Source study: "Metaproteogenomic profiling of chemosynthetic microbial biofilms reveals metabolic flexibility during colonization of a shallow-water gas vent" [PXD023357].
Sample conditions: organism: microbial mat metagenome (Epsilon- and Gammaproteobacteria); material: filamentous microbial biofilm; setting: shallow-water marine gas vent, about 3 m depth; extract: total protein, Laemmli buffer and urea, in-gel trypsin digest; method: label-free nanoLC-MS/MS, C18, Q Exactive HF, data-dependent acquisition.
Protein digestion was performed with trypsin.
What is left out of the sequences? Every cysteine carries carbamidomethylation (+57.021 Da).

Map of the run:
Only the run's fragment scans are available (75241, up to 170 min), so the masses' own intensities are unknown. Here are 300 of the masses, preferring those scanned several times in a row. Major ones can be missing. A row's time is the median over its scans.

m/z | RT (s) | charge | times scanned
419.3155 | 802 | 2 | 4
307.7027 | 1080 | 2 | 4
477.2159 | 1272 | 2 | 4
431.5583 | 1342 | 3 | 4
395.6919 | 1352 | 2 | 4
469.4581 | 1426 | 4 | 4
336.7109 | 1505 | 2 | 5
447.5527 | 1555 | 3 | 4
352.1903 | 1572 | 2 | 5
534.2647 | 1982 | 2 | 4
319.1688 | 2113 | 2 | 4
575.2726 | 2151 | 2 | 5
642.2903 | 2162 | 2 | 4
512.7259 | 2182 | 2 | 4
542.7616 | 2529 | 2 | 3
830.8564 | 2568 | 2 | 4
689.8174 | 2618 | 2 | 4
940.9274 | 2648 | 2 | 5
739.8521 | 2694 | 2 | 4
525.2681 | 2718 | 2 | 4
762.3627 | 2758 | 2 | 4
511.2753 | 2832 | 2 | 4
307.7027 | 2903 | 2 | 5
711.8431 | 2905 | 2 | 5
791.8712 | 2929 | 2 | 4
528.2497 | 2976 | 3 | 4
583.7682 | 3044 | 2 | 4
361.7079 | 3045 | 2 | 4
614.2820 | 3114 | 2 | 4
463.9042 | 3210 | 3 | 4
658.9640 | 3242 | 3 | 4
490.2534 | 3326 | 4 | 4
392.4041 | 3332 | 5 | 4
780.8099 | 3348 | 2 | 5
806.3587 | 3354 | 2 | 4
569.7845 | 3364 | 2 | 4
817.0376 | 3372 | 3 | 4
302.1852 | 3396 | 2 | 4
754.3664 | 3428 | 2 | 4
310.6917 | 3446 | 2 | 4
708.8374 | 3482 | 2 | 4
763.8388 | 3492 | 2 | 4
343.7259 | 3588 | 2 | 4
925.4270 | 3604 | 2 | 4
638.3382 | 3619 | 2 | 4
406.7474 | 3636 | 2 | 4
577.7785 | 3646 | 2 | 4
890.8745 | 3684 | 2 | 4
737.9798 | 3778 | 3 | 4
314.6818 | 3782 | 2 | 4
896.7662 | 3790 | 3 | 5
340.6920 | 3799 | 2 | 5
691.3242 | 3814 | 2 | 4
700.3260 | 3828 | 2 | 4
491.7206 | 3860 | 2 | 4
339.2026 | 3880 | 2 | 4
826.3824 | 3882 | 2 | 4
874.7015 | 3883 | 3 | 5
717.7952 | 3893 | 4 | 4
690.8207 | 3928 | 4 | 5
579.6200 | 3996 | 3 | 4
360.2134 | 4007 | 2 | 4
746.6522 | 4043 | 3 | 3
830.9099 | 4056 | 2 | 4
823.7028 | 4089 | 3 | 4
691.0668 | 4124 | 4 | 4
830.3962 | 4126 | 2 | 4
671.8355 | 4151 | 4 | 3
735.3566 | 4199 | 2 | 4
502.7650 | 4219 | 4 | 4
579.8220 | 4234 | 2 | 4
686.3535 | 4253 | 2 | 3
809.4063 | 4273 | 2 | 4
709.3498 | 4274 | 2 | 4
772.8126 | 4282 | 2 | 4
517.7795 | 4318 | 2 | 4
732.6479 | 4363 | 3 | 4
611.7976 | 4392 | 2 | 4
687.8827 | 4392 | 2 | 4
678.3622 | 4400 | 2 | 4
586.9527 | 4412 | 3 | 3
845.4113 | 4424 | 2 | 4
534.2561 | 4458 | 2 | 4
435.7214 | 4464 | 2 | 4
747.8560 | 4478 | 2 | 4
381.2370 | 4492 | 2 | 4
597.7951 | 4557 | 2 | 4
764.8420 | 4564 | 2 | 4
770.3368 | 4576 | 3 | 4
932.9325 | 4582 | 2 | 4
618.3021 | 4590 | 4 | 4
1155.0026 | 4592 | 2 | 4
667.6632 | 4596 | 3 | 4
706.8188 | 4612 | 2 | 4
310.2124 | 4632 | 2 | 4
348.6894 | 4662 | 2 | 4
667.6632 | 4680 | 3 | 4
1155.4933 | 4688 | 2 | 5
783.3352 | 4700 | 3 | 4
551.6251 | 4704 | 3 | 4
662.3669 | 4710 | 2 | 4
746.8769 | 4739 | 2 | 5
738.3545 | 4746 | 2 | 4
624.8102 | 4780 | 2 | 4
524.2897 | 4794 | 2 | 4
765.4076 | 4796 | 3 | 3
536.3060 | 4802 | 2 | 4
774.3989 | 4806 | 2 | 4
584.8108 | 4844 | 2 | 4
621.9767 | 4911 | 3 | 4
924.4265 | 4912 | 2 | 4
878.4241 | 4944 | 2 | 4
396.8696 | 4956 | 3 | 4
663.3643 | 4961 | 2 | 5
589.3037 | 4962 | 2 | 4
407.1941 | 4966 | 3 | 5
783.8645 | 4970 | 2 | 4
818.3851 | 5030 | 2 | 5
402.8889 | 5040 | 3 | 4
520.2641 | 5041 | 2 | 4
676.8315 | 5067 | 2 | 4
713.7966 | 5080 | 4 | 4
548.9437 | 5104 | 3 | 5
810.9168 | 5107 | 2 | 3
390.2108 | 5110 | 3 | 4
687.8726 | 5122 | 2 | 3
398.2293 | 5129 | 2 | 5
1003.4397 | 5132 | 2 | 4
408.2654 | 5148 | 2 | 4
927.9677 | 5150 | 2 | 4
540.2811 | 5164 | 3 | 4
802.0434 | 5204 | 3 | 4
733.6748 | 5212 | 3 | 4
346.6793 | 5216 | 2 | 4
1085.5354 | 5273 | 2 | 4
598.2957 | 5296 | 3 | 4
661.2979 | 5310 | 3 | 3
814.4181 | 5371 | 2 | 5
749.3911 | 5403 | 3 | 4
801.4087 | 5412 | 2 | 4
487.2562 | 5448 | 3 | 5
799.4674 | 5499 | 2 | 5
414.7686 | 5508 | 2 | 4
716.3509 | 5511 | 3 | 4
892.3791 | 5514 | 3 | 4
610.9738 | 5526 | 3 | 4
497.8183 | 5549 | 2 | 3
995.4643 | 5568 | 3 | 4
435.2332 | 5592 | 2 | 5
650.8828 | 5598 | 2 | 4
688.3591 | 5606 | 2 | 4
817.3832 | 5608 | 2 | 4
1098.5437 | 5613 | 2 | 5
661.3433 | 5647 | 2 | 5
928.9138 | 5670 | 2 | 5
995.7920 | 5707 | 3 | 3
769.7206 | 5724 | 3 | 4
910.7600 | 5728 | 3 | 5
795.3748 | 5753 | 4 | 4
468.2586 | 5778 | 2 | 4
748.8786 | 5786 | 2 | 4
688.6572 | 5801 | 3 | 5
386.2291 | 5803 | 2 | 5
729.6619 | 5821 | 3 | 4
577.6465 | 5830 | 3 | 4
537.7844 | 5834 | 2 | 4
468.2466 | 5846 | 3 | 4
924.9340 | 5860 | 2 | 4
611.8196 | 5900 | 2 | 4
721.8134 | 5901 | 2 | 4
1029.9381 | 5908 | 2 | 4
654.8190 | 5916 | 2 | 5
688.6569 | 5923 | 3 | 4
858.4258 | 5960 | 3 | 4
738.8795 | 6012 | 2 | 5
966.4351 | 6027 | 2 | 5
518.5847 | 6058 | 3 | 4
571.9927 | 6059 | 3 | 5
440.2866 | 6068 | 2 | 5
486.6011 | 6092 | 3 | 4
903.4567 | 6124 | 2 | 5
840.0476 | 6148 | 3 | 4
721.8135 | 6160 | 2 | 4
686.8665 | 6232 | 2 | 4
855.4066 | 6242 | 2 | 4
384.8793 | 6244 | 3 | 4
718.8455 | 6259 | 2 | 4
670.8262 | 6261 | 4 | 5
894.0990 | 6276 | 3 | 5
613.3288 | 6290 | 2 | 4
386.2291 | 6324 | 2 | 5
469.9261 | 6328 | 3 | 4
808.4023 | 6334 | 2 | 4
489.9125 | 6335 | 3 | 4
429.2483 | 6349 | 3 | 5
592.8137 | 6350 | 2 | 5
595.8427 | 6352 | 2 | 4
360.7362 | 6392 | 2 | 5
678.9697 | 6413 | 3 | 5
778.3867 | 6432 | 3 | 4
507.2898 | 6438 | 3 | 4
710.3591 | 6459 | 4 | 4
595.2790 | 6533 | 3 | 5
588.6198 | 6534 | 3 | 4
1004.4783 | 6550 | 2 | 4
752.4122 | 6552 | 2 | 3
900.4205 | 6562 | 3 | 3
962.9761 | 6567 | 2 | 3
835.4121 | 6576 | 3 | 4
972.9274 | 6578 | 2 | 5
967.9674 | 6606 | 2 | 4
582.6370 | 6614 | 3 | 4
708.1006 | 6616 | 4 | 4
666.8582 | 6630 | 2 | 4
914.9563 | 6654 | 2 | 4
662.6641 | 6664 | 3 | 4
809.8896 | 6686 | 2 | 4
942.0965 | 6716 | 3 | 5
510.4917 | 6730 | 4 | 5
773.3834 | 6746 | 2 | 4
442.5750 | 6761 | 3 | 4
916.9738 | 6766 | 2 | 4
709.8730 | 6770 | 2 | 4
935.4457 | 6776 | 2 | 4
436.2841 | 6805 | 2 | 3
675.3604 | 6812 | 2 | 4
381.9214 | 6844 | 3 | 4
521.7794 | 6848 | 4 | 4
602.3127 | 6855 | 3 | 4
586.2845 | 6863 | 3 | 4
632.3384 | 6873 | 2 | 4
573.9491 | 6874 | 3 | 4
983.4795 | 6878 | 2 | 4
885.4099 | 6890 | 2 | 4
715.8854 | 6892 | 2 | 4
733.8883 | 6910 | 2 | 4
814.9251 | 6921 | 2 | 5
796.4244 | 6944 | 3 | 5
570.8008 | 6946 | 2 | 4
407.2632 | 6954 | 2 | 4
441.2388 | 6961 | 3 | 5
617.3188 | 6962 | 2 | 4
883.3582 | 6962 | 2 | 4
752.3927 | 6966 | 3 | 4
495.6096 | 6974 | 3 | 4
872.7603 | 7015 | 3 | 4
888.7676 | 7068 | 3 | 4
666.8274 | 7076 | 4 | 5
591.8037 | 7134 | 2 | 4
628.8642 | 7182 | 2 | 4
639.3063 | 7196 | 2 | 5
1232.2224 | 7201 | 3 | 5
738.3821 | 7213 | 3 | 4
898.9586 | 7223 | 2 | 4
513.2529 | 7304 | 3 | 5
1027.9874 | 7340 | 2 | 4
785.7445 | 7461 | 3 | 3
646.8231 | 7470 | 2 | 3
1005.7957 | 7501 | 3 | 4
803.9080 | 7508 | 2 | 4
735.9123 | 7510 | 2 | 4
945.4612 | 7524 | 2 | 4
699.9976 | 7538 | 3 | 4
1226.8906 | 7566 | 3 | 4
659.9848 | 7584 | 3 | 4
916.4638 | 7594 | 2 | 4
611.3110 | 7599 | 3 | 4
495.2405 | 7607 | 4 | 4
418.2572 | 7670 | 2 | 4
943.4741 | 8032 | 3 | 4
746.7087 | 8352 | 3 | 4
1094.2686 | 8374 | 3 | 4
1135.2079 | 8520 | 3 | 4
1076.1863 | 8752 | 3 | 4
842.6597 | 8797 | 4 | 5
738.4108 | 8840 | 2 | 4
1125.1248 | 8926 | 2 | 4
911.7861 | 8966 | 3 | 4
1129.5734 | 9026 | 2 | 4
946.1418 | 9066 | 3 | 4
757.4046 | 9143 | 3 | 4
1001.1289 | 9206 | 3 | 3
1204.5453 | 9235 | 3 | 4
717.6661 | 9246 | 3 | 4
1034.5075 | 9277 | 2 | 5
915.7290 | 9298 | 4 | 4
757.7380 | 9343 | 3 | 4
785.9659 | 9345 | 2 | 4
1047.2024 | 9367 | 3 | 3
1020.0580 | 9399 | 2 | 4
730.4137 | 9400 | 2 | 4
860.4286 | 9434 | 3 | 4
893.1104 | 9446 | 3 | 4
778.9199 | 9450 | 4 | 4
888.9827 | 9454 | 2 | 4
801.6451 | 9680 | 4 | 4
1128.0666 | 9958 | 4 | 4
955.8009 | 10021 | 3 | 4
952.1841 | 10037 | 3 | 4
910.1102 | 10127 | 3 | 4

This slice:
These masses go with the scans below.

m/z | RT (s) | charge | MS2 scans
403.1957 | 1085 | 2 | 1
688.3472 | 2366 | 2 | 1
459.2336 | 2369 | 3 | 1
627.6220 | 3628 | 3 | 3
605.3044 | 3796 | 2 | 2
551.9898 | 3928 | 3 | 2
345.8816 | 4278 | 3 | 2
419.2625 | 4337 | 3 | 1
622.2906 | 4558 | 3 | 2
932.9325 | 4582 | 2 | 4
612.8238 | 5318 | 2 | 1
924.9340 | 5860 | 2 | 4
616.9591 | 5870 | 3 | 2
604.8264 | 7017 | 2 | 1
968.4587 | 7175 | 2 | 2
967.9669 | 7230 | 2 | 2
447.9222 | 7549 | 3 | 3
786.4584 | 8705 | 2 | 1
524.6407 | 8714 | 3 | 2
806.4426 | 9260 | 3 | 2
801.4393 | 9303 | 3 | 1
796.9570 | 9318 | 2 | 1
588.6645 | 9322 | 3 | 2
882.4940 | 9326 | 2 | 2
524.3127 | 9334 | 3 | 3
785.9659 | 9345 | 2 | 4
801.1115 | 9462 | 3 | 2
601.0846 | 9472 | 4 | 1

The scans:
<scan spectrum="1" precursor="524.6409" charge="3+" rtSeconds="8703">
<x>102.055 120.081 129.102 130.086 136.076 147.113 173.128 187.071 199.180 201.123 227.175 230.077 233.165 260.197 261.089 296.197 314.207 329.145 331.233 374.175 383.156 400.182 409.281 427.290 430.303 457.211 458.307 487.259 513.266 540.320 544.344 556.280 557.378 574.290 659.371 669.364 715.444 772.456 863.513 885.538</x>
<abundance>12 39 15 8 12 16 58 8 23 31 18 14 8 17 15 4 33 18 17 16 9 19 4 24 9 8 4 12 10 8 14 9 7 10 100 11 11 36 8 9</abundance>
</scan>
Peak annotations:
immonium E	102.055
y1-H2O	129.102
y1-NH3	130.086
y1	147.113
a2	173.128
internal II-CO	199.180
b2	201.123
internal II	227.175
internal N(+0.98)N	230.077
y2	260.197
internal ME	261.089
b3-H2O	296.197
b3	314.207
internal N(+0.98)NV	329.145
y3	331.233
internal IME	374.175
internal N(+0.98)NVA	400.182
b4-H2O	409.281
b4	427.290
y4	430.303
internal IIME	487.259
b5-H2O	540.320
y5	544.344
y6	659.371
b6-H2O	669.364
y7	772.456
y8	885.538
Sequence: TVIIMELIN(+0.98)NVALK [very likely, 95%]

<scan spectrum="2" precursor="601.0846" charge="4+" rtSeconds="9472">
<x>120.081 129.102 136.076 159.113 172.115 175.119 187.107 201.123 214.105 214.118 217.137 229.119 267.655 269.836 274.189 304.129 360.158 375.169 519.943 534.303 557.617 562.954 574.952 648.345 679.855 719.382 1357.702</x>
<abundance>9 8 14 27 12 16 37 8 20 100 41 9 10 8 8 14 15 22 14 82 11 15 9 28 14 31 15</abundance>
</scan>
Peak annotations:
immonium Y	136.076
y1	175.119
internal IS	201.123
a2	217.137
internal LD	229.119
y4++	267.655
y2	274.189
b3	360.158
internal NPY	375.169
y4	534.303
y5	648.345
y6	719.382
b12	1357.702
Sequence: MLDVISNDLLKDILVANPYVR [very likely, 90%]

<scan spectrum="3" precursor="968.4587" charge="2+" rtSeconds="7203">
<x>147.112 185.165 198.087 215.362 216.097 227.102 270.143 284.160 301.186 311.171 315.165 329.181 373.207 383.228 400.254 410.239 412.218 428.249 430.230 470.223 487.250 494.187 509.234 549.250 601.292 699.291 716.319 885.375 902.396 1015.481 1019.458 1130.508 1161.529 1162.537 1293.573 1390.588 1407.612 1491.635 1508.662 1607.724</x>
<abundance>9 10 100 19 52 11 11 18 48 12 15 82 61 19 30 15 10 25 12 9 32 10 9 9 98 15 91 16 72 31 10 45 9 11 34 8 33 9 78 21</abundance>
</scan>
Peak annotations:
y1	147.112
b3-H2O	198.087
b3	216.097
internal PE	227.102
a4	301.186
b4-H2O	311.171
internal VTN	315.165
b4	329.181
y3	373.207
a5	400.254
b5-H2O	410.239
b5	428.249
y4-NH3	470.223
y4	487.250
internal TNYD	494.187
y5	601.292
y6-NH3	699.291
y6	716.319
y7-NH3	885.375
y7	902.396
y8	1015.481
y9	1130.508
y10	1293.573
y11-NH3	1390.588
y11	1407.612
y12-NH3	1491.635
y12	1508.662
y13	1607.724
Sequence: GSALVTNYDIWN(+0.98)NNPEK [very likely, 85%]; GSALVTNYDIWNN(+0.98)NPEK [long shot, 10%]
Localization is not certain.

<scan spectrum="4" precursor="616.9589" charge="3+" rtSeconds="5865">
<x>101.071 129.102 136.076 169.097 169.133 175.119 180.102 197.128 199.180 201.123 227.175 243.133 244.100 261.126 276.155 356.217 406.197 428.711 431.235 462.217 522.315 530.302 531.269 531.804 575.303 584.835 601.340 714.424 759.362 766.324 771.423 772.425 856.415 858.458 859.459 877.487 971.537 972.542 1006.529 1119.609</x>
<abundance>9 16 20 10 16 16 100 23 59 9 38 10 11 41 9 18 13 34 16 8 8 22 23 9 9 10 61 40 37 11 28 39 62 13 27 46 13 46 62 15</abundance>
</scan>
Peak annotations:
immonium Q	101.071
immonium Y	136.076
y1	175.119
b2	201.123
y7++	428.711
y4	531.269
y6	759.362
b7	766.324
y7	856.415
Sequence: VTDETGYVQPPMPQMR [very likely, 90%]

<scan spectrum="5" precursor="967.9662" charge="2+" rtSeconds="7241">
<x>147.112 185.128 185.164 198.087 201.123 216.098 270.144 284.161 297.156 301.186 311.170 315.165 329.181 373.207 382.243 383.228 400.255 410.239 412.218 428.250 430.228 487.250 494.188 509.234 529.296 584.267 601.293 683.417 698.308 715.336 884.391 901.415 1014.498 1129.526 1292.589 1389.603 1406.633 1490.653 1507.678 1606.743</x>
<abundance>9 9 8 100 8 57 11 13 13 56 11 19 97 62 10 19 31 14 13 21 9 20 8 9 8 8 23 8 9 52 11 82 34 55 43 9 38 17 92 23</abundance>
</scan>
Relative to scan 3, the neutral mass is about 0.99 Da lighter. Recurring here: that scan's b3, b4, b5, y1, y3, y4 and y5. Moved by the same mass: scan 3's y6 to 715.336, y7 to 901.415, y8 to 1014.498, y9 to 1129.526, y10 to 1292.589.
Peak annotations:
y1	147.112
internal AL	185.128
b3-H2O	198.087
internal VT	201.123
b3	216.098
internal VTN-H2O	297.156
a4	301.186
b4-H2O	311.170
internal VTN	315.165
b4	329.181
y3	373.207
a5	400.255
b5-H2O	410.239
b5	428.250
y4	487.250
internal TNYD	494.188
b6	529.296
y5-NH3	584.267
y5	601.293
y6-NH3	698.308
y6	715.336
y7-NH3	884.391
y7	901.415
y8	1014.498
y9	1129.526
y10	1292.589
y11-NH3	1389.603
y11	1406.633
y12-NH3	1490.653
y12	1507.678
y13	1606.743
Sequence: GSALVTNYDIWNNNPEK [near certain, 99%]

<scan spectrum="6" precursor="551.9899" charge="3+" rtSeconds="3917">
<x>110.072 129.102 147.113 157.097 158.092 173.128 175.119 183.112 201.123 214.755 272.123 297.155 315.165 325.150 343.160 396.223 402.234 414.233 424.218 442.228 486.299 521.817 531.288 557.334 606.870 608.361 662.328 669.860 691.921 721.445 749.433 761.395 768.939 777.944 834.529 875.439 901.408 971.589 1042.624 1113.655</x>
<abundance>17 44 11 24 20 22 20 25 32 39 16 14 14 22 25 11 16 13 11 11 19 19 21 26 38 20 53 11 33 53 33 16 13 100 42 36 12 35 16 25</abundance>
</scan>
Peak annotations:
immonium H	110.072
a2	129.102
y1	147.113
b2	157.097
b3	272.123
internal GDGL	343.160
a5	414.233
b5-H2O	424.218
b5	442.228
y8++	486.299
y9++	521.817
y10++	557.334
y11++	606.870
y5	608.361
y13++	691.921
y6	721.445
y14++	749.433
y15-H2O++	768.939
y15++	777.944
y7	834.529
y8	971.589
y9	1042.624
y10	1113.655
Sequence: VGDGLVAAHIIARPHK [near certain, 99%]

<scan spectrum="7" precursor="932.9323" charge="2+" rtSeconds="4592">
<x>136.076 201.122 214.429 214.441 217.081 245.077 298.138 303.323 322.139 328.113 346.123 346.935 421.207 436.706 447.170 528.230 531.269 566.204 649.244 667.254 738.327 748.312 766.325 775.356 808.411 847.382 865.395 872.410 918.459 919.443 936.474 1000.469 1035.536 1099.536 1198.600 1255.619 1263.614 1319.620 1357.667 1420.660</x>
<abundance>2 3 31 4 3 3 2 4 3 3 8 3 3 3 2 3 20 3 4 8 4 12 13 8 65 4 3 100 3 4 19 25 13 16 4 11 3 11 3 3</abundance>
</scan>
Relative to scan 4, this peptide measures about 16.00 Da heavier. Recurring here: scan 4's b2, b7 and y4. Shifted by that mass: scan 4's y6 to 775.356, y7 to 872.410.
Peak annotations:
immonium Y	136.076
b2	201.122
internal TD	217.081
internal DE	245.077
b3-H2O	298.138
internal TGY	322.139
internal TDE-H2O	328.113
internal TDE	346.123
internal TGYV	421.207
internal TDET	447.170
b5-H2O	528.230
y4	531.269
a7	738.327
b7-H2O	748.312
b7	766.325
y6	775.356
y7-CH4SO	808.411
b8-H2O	847.382
b8	865.395
y7	872.410
y8-CH4SO	936.474
y8	1000.469
y9-CH4SO	1035.536
y9	1099.536
y10-CH4SO	1198.600
y11-CH4SO	1255.619
y11	1319.620
y12	1420.660
Sequence: VTDETGYVQPPM(+15.99)PQMR [very likely, 95%]

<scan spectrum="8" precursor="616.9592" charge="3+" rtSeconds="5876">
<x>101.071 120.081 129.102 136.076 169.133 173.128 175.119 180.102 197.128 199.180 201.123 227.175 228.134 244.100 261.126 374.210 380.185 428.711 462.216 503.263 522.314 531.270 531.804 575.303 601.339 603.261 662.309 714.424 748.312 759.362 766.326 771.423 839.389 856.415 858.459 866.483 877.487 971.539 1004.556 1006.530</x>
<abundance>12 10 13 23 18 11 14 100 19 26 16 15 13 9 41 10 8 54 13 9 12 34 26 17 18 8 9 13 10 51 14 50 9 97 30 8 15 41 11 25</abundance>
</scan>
Same precursor as scan 4 and at about the same time. The peaks in common include that scan's b2, b7, y1, y4, y6, y7 and y7++.
Peak annotations:
immonium Q	101.071
immonium Y	136.076
a2	173.128
y1	175.119
b2	201.123
y6++	380.185
y7++	428.711
y4	531.270
b6	603.261
y5	662.309
b7-H2O	748.312
y6	759.362
b7	766.326
y7-NH3	839.389
y7	856.415
Sequence: VTDETGYVQPPMPQMR [near certain, 99%]

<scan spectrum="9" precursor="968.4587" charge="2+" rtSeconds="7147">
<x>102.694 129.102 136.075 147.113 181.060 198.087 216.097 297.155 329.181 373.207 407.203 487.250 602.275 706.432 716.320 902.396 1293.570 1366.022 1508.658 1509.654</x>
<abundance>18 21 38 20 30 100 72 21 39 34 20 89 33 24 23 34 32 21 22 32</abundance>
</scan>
The same precursor as scan 3. A modification may sit on another residue here, which would move the fragments between the two sites. Recurring here: scan 3's b4, y1, y3, y4, y6, y7, y10 and y12.
Peak annotations:
y1-H2O	129.102
immonium Y	136.075
y1	147.113
b3-H2O	198.087
b3	216.097
b4	329.181
y3	373.207
y4	487.250
y5	602.275
y6	716.320
y7	902.396
y10	1293.570
y12	1508.658
y12 isotope	1509.654
Sequence: GSALVTNYDIWNN(+0.98)NPEK [very likely, 95%]

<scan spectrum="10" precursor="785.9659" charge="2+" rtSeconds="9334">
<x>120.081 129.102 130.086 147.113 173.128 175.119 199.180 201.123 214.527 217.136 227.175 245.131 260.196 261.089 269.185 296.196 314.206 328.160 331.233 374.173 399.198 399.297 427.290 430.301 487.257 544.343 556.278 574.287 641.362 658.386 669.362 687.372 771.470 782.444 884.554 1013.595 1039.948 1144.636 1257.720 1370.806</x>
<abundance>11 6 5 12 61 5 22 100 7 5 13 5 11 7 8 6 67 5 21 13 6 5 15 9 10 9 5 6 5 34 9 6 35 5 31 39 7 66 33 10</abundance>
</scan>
Against scan 1, this peptide measures about 0.98 Da lighter. The peaks in common include that scan's b2, b3, b4, y1, y2, y3, y4 and y5. Shifted by that mass: that scan's y6 to 658.386, y7 to 771.470, y8 to 884.554.
Peak annotations:
y1-H2O	129.102
y1-NH3	130.086
y1	147.113
a2	173.128
internal II-CO	199.180
b2	201.123
internal IM-CO	217.136
internal II	227.175
internal IM	245.131
y2	260.196
internal ME	261.089
b3-H2O	296.196
b3	314.206
internal NNV	328.160
y3	331.233
internal IME	374.173
internal NNVA	399.198
a4	399.297
b4	427.290
y4	430.301
internal IIME	487.257
y5	544.343
y6-NH3	641.362
y6	658.386
b6-H2O	669.362
b6	687.372
y7	771.470
b7-H2O	782.444
y8	884.554
y9	1013.595
y10	1144.636
y11	1257.720
y12	1370.806
Sequence: TVIIMELINNVALK [near certain, 99%]

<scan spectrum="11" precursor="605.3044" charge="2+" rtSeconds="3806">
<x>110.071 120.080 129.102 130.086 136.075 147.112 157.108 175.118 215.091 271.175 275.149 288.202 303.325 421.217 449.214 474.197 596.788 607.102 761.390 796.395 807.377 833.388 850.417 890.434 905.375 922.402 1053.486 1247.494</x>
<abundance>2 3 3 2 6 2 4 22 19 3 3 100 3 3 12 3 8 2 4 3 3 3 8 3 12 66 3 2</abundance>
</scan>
Peak annotations:
immonium F	120.080
immonium Y	136.075
y1-H2O	157.108
y1	175.118
y2-NH3	271.175
y2	288.202
a3	421.217
b3	449.214
internal PFND	474.197
p-NH3++	596.788
y6	761.390
b6	807.377
y7	890.434
b7-NH3	905.375
b7	922.402
Sequence: RYEPFNDIR [near certain, 99%]

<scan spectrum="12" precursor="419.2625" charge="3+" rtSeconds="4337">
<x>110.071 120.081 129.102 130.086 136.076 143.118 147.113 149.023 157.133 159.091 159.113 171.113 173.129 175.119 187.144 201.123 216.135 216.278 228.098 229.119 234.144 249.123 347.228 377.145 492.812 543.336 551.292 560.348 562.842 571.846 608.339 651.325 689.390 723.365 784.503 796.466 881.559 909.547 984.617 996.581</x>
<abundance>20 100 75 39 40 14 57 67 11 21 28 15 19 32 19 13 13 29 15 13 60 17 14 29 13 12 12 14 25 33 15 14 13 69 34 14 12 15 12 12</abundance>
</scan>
Peak annotations:
y1-H2O	129.102
y1-NH3	130.086
a2	143.118
y1	147.113
b2	171.113
y2-H2O	216.135
y2	234.144
y3	347.228
y9++	492.812
y10++	543.336
y11-H2O++	562.842
y11++	571.846
y7	784.503
b8	796.466
a9	881.559
b9	909.547
y9	984.617
Sequence: LGTSIARPLISK [near certain, 99%]

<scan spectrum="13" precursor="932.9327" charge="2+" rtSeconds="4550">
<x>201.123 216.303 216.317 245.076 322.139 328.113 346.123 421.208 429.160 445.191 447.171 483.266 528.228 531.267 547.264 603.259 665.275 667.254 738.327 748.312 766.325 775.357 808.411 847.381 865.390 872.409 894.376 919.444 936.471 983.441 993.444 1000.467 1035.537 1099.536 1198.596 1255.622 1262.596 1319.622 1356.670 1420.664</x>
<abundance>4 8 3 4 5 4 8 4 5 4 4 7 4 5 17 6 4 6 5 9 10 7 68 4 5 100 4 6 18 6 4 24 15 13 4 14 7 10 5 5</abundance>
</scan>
Same precursor as scan 7. A modification may sit on another residue here, which would move the fragments between the two sites. Shared peaks include scan 7's b7, b8, y6, y7, y8, y9, y11 and y12.
Peak annotations:
b2	201.123
internal DE	245.076
internal TGY	322.139
internal TDE-H2O	328.113
internal TDE	346.123
internal TGYV	421.208
b4	445.191
internal TDET	447.171
y4-CH4SO	483.266
b5-H2O	528.228
y4	547.264
b6	603.259
a7	738.327
b7-H2O	748.312
b7	766.325
y6	775.357
y7-CH4SO	808.411
b8-H2O	847.381
b8	865.390
y7	872.409
y8-CH4SO	936.471
y8-NH3	983.441
b9	993.444
y8	1000.467
y9-CH4SO	1035.537
y9	1099.536
y10-CH4SO	1198.596
y11-CH4SO	1255.622
y10	1262.596
y11	1319.622
y12-CH4SO	1356.670
y12	1420.664
Sequence: VTDETGYVQPPMPQM(+15.99)R [likely, 75%]; VTDETGYVQPPM(+15.99)PQMR [long shot, 20%]
Localization is not certain.

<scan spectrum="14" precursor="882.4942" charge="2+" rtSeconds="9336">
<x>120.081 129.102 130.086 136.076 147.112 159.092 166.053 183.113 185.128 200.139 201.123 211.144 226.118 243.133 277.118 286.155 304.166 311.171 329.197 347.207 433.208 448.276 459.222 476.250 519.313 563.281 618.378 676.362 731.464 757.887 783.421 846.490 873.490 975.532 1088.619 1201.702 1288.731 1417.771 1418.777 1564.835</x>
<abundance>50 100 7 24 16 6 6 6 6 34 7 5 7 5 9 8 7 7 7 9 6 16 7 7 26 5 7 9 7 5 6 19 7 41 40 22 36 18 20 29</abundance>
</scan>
Peak annotations: none
Sequence: not identified

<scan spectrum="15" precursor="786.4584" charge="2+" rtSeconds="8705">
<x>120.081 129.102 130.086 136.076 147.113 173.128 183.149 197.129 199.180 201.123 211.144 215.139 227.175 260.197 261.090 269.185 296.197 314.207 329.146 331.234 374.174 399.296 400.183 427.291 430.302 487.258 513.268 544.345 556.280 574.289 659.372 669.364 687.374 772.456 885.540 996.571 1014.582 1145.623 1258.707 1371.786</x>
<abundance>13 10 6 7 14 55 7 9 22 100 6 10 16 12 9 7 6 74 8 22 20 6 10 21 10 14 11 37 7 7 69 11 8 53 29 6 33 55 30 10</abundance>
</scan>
Same neutral mass as scan 1, in a different charge state and at about the same time. The peaks in common include that scan's y1, y2, y3, y4, y5, y6, y7 and y8.
Peak annotations:
y1-H2O	129.102
y1-NH3	130.086
y1	147.113
a2	173.128
internal II-CO	199.180
b2	201.123
internal II	227.175
y2	260.197
internal ME	261.090
b3-H2O	296.197
b3	314.207
internal N(+0.98)NV	329.146
y3	331.234
internal IME	374.174
a4	399.296
internal N(+0.98)NVA	400.183
b4	427.291
y4	430.302
internal IIME	487.258
y5	544.345
y6	659.372
b6-H2O	669.364
b6	687.374
y7	772.456
y8	885.540
y9-H2O	996.571
y9	1014.582
y10	1145.623
y11	1258.707
y12	1371.786
Sequence: TVIIMELIN(+0.98)NVALK [very likely, 95%]; TVIIMELINN(+0.98)VALK [long shot, 5%]
Localization is not certain.

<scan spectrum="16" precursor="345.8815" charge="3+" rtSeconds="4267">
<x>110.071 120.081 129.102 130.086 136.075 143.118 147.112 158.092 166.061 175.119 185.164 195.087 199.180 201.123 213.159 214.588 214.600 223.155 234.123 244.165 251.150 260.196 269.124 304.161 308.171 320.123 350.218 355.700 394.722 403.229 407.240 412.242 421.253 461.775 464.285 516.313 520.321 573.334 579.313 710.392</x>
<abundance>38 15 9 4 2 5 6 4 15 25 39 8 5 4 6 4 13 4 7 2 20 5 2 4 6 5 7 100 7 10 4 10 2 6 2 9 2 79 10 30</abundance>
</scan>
Peak annotations:
immonium H	110.071
y1-NH3	158.092
y1	175.119
a2	185.164
internal HG	195.087
b2	213.159
internal IH-CO	223.155
internal IH	251.150
y2	304.161
internal IHG	308.171
internal VIH	350.218
y6++	355.700
y3	403.229
internal VIHG	407.240
y7++	412.242
internal IHGL	421.253
y8++	461.775
y4	516.313
b5	520.321
y5	573.334
y6	710.392
Sequence: LVIHGLVER [near certain, 99%]

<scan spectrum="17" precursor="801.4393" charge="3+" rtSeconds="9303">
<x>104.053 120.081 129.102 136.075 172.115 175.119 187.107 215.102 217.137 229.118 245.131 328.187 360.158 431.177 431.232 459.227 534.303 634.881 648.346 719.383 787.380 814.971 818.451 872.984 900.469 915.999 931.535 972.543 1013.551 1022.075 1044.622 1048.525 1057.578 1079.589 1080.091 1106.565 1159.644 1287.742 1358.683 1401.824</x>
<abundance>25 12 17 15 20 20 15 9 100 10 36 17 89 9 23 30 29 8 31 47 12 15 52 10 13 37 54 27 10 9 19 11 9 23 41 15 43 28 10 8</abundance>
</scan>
Compared with scan 2, the neutral mass is about 0.99 Da heavier. Shared peaks include that scan's b3, y1, y4, y5 and y6. Shifted by that mass: scan 2's b12 to 1358.683.
Peak annotations:
immonium M	104.053
immonium Y	136.075
y1	175.119
internal DV-CO	187.107
internal DV	215.102
a2	217.137
internal LD	229.118
b2	245.131
internal LDV	328.187
b3	360.158
internal ISN(+0.98)D	431.177
a4	431.232
b4	459.227
y4	534.303
y5	648.346
y6	719.383
y14++	814.971
y7	818.451
y16++	915.999
y8	931.535
y17++	972.543
y18++	1022.075
y9	1044.622
y19++	1079.589
y19++ isotope	1080.091
y10	1159.644
y11	1287.742
b12	1358.683
Sequence: MLDVISN(+0.98)DLLKDILVANPYVR [near certain, 98%]

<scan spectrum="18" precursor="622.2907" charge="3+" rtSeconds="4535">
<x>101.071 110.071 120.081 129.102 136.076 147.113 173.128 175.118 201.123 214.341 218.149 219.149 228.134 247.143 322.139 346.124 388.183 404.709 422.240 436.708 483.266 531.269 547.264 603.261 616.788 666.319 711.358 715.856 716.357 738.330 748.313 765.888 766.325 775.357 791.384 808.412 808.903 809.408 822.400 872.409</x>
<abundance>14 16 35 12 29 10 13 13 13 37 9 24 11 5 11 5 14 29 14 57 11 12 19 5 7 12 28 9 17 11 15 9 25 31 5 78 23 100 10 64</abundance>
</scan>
Same neutral mass as scan 7, at another charge. A modification may sit on another residue here, which would move the fragments between the two sites. Shared peaks include scan 7's b2, b7, y6 and y7.
Peak annotations:
immonium Q	101.071
immonium Y	136.076
a2	173.128
y1	175.118
b2	201.123
internal TGY	322.139
internal TDE	346.124
y6++	388.183
y7-CH4SO++	404.709
internal VQPP	422.240
y7++	436.708
y4-CH4SO	483.266
y4	547.264
b6	603.261
y6-CH4SO	711.358
a7	738.330
b7-H2O	748.313
b7	766.325
y6	775.357
y7-CH4SO	808.412
y7	872.409
Sequence: VTDETGYVQPPMPQM(+15.99)R [toss-up, 50%]; VTDETGYVQPPM(+15.99)PQMR [long shot, 35%]
Localization is not certain.

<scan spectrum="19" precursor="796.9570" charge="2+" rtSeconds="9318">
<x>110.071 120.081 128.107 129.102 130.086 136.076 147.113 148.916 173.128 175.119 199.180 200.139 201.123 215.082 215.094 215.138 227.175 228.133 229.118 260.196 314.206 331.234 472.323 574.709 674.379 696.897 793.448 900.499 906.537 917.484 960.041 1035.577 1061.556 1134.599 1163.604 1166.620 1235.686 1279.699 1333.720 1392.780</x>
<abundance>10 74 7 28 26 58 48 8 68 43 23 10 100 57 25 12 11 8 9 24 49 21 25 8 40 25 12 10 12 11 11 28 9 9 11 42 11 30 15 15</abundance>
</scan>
Peak annotations: none
Sequence: no peptide assigned

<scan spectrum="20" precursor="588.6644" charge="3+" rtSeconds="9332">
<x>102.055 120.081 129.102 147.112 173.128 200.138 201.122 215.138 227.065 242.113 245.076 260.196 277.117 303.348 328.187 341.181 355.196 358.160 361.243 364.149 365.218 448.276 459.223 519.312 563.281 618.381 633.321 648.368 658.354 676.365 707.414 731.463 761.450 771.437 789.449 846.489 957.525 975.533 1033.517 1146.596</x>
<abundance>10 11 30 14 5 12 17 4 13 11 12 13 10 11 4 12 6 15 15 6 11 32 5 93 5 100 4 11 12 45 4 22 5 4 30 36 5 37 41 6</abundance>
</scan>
Peak annotations: none
Sequence: unidentified

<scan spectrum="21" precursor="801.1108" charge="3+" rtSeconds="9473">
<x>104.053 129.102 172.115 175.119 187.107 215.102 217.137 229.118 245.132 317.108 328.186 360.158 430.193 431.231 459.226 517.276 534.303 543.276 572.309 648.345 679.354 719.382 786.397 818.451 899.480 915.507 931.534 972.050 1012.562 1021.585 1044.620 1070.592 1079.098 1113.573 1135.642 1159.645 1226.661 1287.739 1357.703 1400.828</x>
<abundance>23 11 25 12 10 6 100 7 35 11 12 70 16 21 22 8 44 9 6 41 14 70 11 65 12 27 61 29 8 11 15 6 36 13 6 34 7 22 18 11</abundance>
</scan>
The same neutral mass as scan 2, in a different charge state and at about the same time. The peaks in common include scan 2's b3, b12, y1, y4, y5 and y6.
Peak annotations:
immonium M	104.053
y1	175.119
internal DV-CO	187.107
internal DV	215.102
a2	217.137
internal LD	229.118
b2	245.132
internal SND	317.108
internal LDV	328.186
b3	360.158
internal ISND	430.193
a4	431.231
b4	459.226
y4-NH3	517.276
y4	534.303
b5	572.309
y5	648.345
b12++	679.354
y6	719.382
y7	818.451
y16++	915.507
y8	931.534
y17++	972.050
y18++	1021.585
y9	1044.620
y19-NH3++	1070.592
y19++	1079.098
y20++	1135.642
y10	1159.645
y11	1287.739
b12	1357.703
y12	1400.828
Sequence: MLDVISNDLLKDILVANPYVR [near certain, 99%]

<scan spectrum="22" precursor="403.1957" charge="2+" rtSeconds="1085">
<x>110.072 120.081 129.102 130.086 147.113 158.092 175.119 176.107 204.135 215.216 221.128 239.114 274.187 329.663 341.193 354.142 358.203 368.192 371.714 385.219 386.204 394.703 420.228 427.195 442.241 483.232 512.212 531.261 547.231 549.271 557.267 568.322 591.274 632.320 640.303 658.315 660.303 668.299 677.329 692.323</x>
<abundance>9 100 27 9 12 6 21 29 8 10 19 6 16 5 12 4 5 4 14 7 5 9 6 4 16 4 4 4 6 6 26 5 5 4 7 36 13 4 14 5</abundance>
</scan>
Peak annotations:
immonium H	110.072
immonium F	120.081
y1-H2O	129.102
y1-NH3	130.086
y1	147.113
y2	204.135
a2	221.128
internal TH	239.114
y6++	329.663
y3	341.193
internal DTH	354.142
y4	442.241
y5	557.267
y6-H2O	640.303
y6	658.315
Sequence: FTDTHGK [near certain, 99%]

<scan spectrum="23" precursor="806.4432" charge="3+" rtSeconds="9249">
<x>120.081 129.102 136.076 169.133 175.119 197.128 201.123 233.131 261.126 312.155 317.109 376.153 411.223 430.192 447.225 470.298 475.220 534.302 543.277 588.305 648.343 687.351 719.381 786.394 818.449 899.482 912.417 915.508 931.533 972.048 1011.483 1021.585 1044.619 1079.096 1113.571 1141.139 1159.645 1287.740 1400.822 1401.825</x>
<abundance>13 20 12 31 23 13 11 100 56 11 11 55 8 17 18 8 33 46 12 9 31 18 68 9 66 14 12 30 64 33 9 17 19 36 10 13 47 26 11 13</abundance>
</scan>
Compared with scan 21, this peptide measures about 16.00 Da heavier. Recurring here: scan 21's y9, y10, y11, y12, y16++, y17++, y18++ and y19++. Moved by the same mass, divided by the ion's charge: scan 21's b2 to 261.126, b3 to 376.153, b4 to 475.220, b5 to 588.305, b12++ to 687.351.
Peak annotations:
immonium Y	136.076
y1	175.119
b2-CH4SO	197.128
internal IS	201.123
a2	233.131
b2	261.126
b3-CH4SO	312.155
internal SND	317.109
b3	376.153
b4-CH4SO	411.223
internal ISND	430.192
a4	447.225
internal DLLK	470.298
b4	475.220
y4	534.302
b5	588.305
y5	648.343
b12++	687.351
y6	719.381
y7	818.449
y16++	915.508
y8	931.533
y17++	972.048
y18++	1021.585
y9	1044.619
y19++	1079.096
y10	1159.645
y11	1287.740
y12	1400.822
y12 isotope	1401.825
Sequence: M(+15.99)LDVISNDLLKDILVANPYVR [near certain, 99%]

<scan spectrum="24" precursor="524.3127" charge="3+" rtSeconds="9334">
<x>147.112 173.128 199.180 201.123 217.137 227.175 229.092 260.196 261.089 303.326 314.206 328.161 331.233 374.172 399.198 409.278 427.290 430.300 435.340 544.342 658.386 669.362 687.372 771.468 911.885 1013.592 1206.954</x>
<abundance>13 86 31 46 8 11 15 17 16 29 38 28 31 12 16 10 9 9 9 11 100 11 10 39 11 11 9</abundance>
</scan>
The same neutral mass as scan 10, in a different charge state and at about the same time. Shared peaks include that scan's y1, y2, y3, y4, y5, y6, y7 and y9.
Peak annotations:
y1	147.112
a2	173.128
internal II-CO	199.180
b2	201.123
internal II	227.175
internal NN	229.092
y2	260.196
internal ME	261.089
b3	314.206
internal NNV	328.161
y3	331.233
internal IME	374.172
internal NNVA	399.198
b4-H2O	409.278
b4	427.290
y4	430.300
y5	544.342
y6	658.386
b6-H2O	669.362
b6	687.372
y7	771.468
y9	1013.592
Sequence: TVIIMELINNVALK [near certain, 99%]

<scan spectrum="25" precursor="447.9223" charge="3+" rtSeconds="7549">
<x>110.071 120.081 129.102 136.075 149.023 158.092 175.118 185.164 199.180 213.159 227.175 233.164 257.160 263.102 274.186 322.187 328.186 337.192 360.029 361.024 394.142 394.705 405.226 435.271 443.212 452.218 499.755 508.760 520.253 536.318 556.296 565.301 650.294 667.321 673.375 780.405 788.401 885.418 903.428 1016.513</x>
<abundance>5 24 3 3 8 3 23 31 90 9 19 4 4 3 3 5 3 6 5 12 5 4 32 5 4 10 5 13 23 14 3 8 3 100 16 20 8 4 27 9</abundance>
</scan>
Peak annotations:
immonium H	110.071
immonium F	120.081
y1-NH3	158.092
y1	175.118
a2	185.164
internal LL-CO	199.180
b2	213.159
internal LL	227.175
y2	322.187
y5-H2O++	328.186
y5++	337.192
y6++	394.705
y3	435.271
y7-H2O++	443.212
y7++	452.218
y8-H2O++	499.755
y8++	508.760
y4	536.318
y9-H2O++	556.296
y9++	565.301
y5	673.375
y6	788.401
y7-H2O	885.418
y7	903.428
y8	1016.513
Sequence: VLLIDDHTLFR [near certain, 99%]

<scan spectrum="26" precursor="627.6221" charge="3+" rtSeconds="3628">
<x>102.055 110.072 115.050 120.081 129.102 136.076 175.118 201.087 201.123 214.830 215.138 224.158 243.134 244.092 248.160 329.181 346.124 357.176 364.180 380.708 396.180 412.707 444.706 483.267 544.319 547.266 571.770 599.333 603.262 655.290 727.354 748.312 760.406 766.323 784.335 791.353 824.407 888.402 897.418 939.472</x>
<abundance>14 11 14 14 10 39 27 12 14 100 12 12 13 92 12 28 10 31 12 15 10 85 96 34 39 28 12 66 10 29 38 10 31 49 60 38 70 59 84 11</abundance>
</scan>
Relative to scan 7, the neutral mass is about 15.99 Da heavier. Shared peaks include scan 7's b2 and b7. Moved by the same mass: scan 7's y4 to 547.266, y6 to 791.353, y7 to 888.402.
Peak annotations:
immonium E	102.055
immonium Y	136.076
y1	175.118
b2	201.123
internal TDE	346.124
y6-CH4SO++	364.180
y6++	396.180
y7-CH4SO++	412.707
y7++	444.706
y4-CH4SO	483.267
y4	547.266
b6	603.262
y6-CH4SO	727.354
b7-H2O	748.312
b7	766.323
y6	791.353
y7-CH4SO	824.407
y7	888.402
Sequence: VTDETGYVQPPM(+15.99)PQM(+15.99)R [very likely, 90%]

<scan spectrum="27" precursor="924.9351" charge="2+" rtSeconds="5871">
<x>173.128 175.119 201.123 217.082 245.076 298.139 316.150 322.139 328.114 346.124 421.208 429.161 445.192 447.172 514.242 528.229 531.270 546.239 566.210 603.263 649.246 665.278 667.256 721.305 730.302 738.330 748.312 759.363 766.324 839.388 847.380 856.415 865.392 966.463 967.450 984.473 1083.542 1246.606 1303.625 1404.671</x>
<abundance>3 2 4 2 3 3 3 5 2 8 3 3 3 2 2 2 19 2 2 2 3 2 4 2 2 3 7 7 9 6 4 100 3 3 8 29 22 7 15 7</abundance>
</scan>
Same neutral mass as scan 8, in a different charge state and at about the same time. Recurring here: that scan's b2, b6, b7, y1, y4, y6 and y7.
Peak annotations:
a2	173.128
y1	175.119
b2	201.123
internal TD	217.082
internal DE	245.076
b3-H2O	298.139
b3	316.150
internal TGY	322.139
internal TDE-H2O	328.114
internal TDE	346.124
internal TGYV	421.208
b4	445.192
internal TDET	447.172
y4-NH3	514.242
b5-H2O	528.229
y4	531.270
b5	546.239
b6	603.263
a7	738.330
b7-H2O	748.312
y6	759.363
b7	766.324
y7-NH3	839.388
b8-H2O	847.380
y7	856.415
b8	865.392
y8-NH3	967.450
y8	984.473
y9	1083.542
y10	1246.606
y11	1303.625
y12	1404.671
Sequence: VTDETGYVQPPMPQMR [near certain, 99%]

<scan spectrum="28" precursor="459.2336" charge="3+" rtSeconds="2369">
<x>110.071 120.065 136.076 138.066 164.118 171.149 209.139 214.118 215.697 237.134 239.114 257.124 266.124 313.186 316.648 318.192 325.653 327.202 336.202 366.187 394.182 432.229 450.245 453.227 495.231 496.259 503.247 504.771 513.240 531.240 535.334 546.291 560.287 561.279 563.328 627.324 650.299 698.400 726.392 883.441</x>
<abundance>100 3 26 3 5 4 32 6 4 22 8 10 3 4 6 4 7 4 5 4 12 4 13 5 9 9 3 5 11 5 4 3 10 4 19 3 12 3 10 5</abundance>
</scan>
Peak annotations:
immonium H	110.071
y1	120.065
immonium Y	136.076
a2	209.139
internal VN	214.118
b2	237.134
y2-H2O	239.114
y2	257.124
internal QH	266.124
internal VVN	313.186
y6-H2O++	316.648
b3-H2O	318.192
y6++	325.653
internal VNL	327.202
b3	336.202
internal HGAQ	394.182
b7++	432.229
b4	450.245
p-H2O+++	453.227
y5-H2O	495.231
b9++	496.259
y5	513.240
a5	535.334
b10++	560.287
y10-H2O++	561.279
b5	563.328
y6	650.299
a6	698.400
b6	726.392
Sequence: HVVNLYHGAQHT [near certain, 99%]

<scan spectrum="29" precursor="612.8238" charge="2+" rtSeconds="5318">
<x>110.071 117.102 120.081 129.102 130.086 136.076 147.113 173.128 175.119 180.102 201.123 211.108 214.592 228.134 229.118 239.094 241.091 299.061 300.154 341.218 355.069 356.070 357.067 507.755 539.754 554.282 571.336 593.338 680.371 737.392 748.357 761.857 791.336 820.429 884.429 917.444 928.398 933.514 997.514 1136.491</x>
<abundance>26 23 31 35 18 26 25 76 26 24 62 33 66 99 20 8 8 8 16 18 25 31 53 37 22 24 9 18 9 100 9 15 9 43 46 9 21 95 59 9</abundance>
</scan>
Peak annotations:
immonium F	120.081
y1	175.119
b2-NH3	211.108
b2	228.134
b3	341.218
y10-H2O++	554.282
y5	593.338
y6	680.371
y7	737.392
y8-CH4SO	820.429
y8	884.429
y9-CH4SO	933.514
y9	997.514
Sequence: VQLM(+15.99)GSGTIFR [near certain, 99%]

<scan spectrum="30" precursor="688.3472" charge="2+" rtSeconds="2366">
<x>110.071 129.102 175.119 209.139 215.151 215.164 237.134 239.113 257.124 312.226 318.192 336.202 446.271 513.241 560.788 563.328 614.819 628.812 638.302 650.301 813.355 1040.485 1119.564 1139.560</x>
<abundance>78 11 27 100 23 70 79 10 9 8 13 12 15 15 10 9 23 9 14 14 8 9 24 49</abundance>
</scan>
The same neutral mass as scan 28, in a different charge state and at about the same time. Shared peaks include that scan's b2, b3, b5, y2, y5 and y6.
Peak annotations:
immonium H	110.071
a2	209.139
b2	237.134
y2-H2O	239.113
y2	257.124
b3-H2O	318.192
b3	336.202
y5	513.241
b5	563.328
b11++	628.812
y6	650.301
y7	813.355
y9	1040.485
b10	1119.564
y10	1139.560
Sequence: HVVNLYHGAQHT [near certain, 99%]

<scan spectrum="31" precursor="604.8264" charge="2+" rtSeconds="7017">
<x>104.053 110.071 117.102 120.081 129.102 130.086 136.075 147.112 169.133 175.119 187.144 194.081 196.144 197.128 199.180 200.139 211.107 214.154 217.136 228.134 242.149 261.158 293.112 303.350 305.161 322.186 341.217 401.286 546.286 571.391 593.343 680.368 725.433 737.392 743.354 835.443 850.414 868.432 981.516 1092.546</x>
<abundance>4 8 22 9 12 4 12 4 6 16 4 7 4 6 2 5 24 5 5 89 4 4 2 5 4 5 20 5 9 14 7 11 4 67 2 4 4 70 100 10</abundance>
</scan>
Against scan 29, the neutral mass is about 15.99 Da lighter. Recurring here: that scan's b2, b3, y1, y5, y6 and y7. Moved by the same mass: that scan's y8 to 868.432, y9 to 981.516.
Peak annotations:
immonium M	104.053
immonium F	120.081
y1	175.119
a2	200.139
b2-NH3	211.107
internal QL-CO	214.154
b2	228.134
internal QL	242.149
internal IF	261.158
y2-NH3	305.161
y2	322.186
b3	341.217
y10-H2O++	546.286
y5	593.343
y6	680.368
y7	737.392
y8-H2O	850.414
y8	868.432
y9	981.516
y10-NH3	1092.546
Sequence: VQLMGSGTIFR [near certain, 99%]

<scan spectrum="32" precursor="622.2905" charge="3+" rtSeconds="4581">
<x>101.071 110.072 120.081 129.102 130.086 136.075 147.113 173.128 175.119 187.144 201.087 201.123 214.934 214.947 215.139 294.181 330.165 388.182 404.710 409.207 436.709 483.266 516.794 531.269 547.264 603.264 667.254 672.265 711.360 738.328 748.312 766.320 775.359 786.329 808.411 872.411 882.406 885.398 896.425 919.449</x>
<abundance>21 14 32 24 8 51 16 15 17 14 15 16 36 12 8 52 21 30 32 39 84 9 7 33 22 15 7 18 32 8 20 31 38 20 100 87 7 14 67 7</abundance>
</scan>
Same neutral mass as scan 7, at another charge and at about the same time. The peaks in common include scan 7's b2, b7, y4, y6 and y7.
Peak annotations:
immonium Q	101.071
immonium Y	136.075
a2	173.128
y1	175.119
b2	201.123
y6++	388.182
y7-CH4SO++	404.710
y7++	436.709
y4	531.269
b6	603.264
y6-CH4SO	711.360
a7	738.328
b7-H2O	748.312
b7	766.320
y6	775.359
y7-CH4SO	808.411
y7	872.411
Sequence: VTDETGYVQPPM(+15.99)PQMR [toss-up, 50%]; VTDETGYVQPPMPQM(+15.99)R [toss-up, 40%]
Localization is not certain.

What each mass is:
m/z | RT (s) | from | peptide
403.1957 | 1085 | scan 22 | FTDTHGK
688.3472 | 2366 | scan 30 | HVVNLYHGAQHT
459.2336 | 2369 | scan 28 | HVVNLYHGAQHT
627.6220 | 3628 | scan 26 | VTDETGYVQPPM(+15.99)PQM(+15.99)R
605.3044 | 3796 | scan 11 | RYEPFNDIR
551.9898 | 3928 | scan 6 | VGDGLVAAHIIARPHK
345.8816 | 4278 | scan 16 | LVIHGLVER
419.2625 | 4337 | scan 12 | LGTSIARPLISK
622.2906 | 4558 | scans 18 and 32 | VTDETGYVQPPMPQM(+15.99)R (site uncertain)
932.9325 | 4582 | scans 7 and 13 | VTDETGYVQPPM(+15.99)PQMR
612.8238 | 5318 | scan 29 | VQLM(+15.99)GSGTIFR
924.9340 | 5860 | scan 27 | VTDETGYVQPPMPQMR
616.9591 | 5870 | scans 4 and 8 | VTDETGYVQPPMPQMR
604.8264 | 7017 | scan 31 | VQLMGSGTIFR
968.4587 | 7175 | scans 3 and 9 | GSALVTNYDIWNN(+0.98)NPEK
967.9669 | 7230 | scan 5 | GSALVTNYDIWNNNPEK
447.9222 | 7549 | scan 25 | VLLIDDHTLFR
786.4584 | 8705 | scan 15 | TVIIMELIN(+0.98)NVALK (site uncertain)
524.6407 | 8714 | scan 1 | TVIIMELIN(+0.98)NVALK
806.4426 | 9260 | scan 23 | M(+15.99)LDVISNDLLKDILVANPYVR
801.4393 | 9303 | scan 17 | MLDVISN(+0.98)DLLKDILVANPYVR
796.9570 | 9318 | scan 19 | unlabelled
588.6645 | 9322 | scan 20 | unlabelled
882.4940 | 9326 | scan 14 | unlabelled
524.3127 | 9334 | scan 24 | TVIIMELINNVALK
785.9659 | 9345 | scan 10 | TVIIMELINNVALK
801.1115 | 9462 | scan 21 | MLDVISNDLLKDILVANPYVR
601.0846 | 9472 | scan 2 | MLDVISNDLLKDILVANPYVR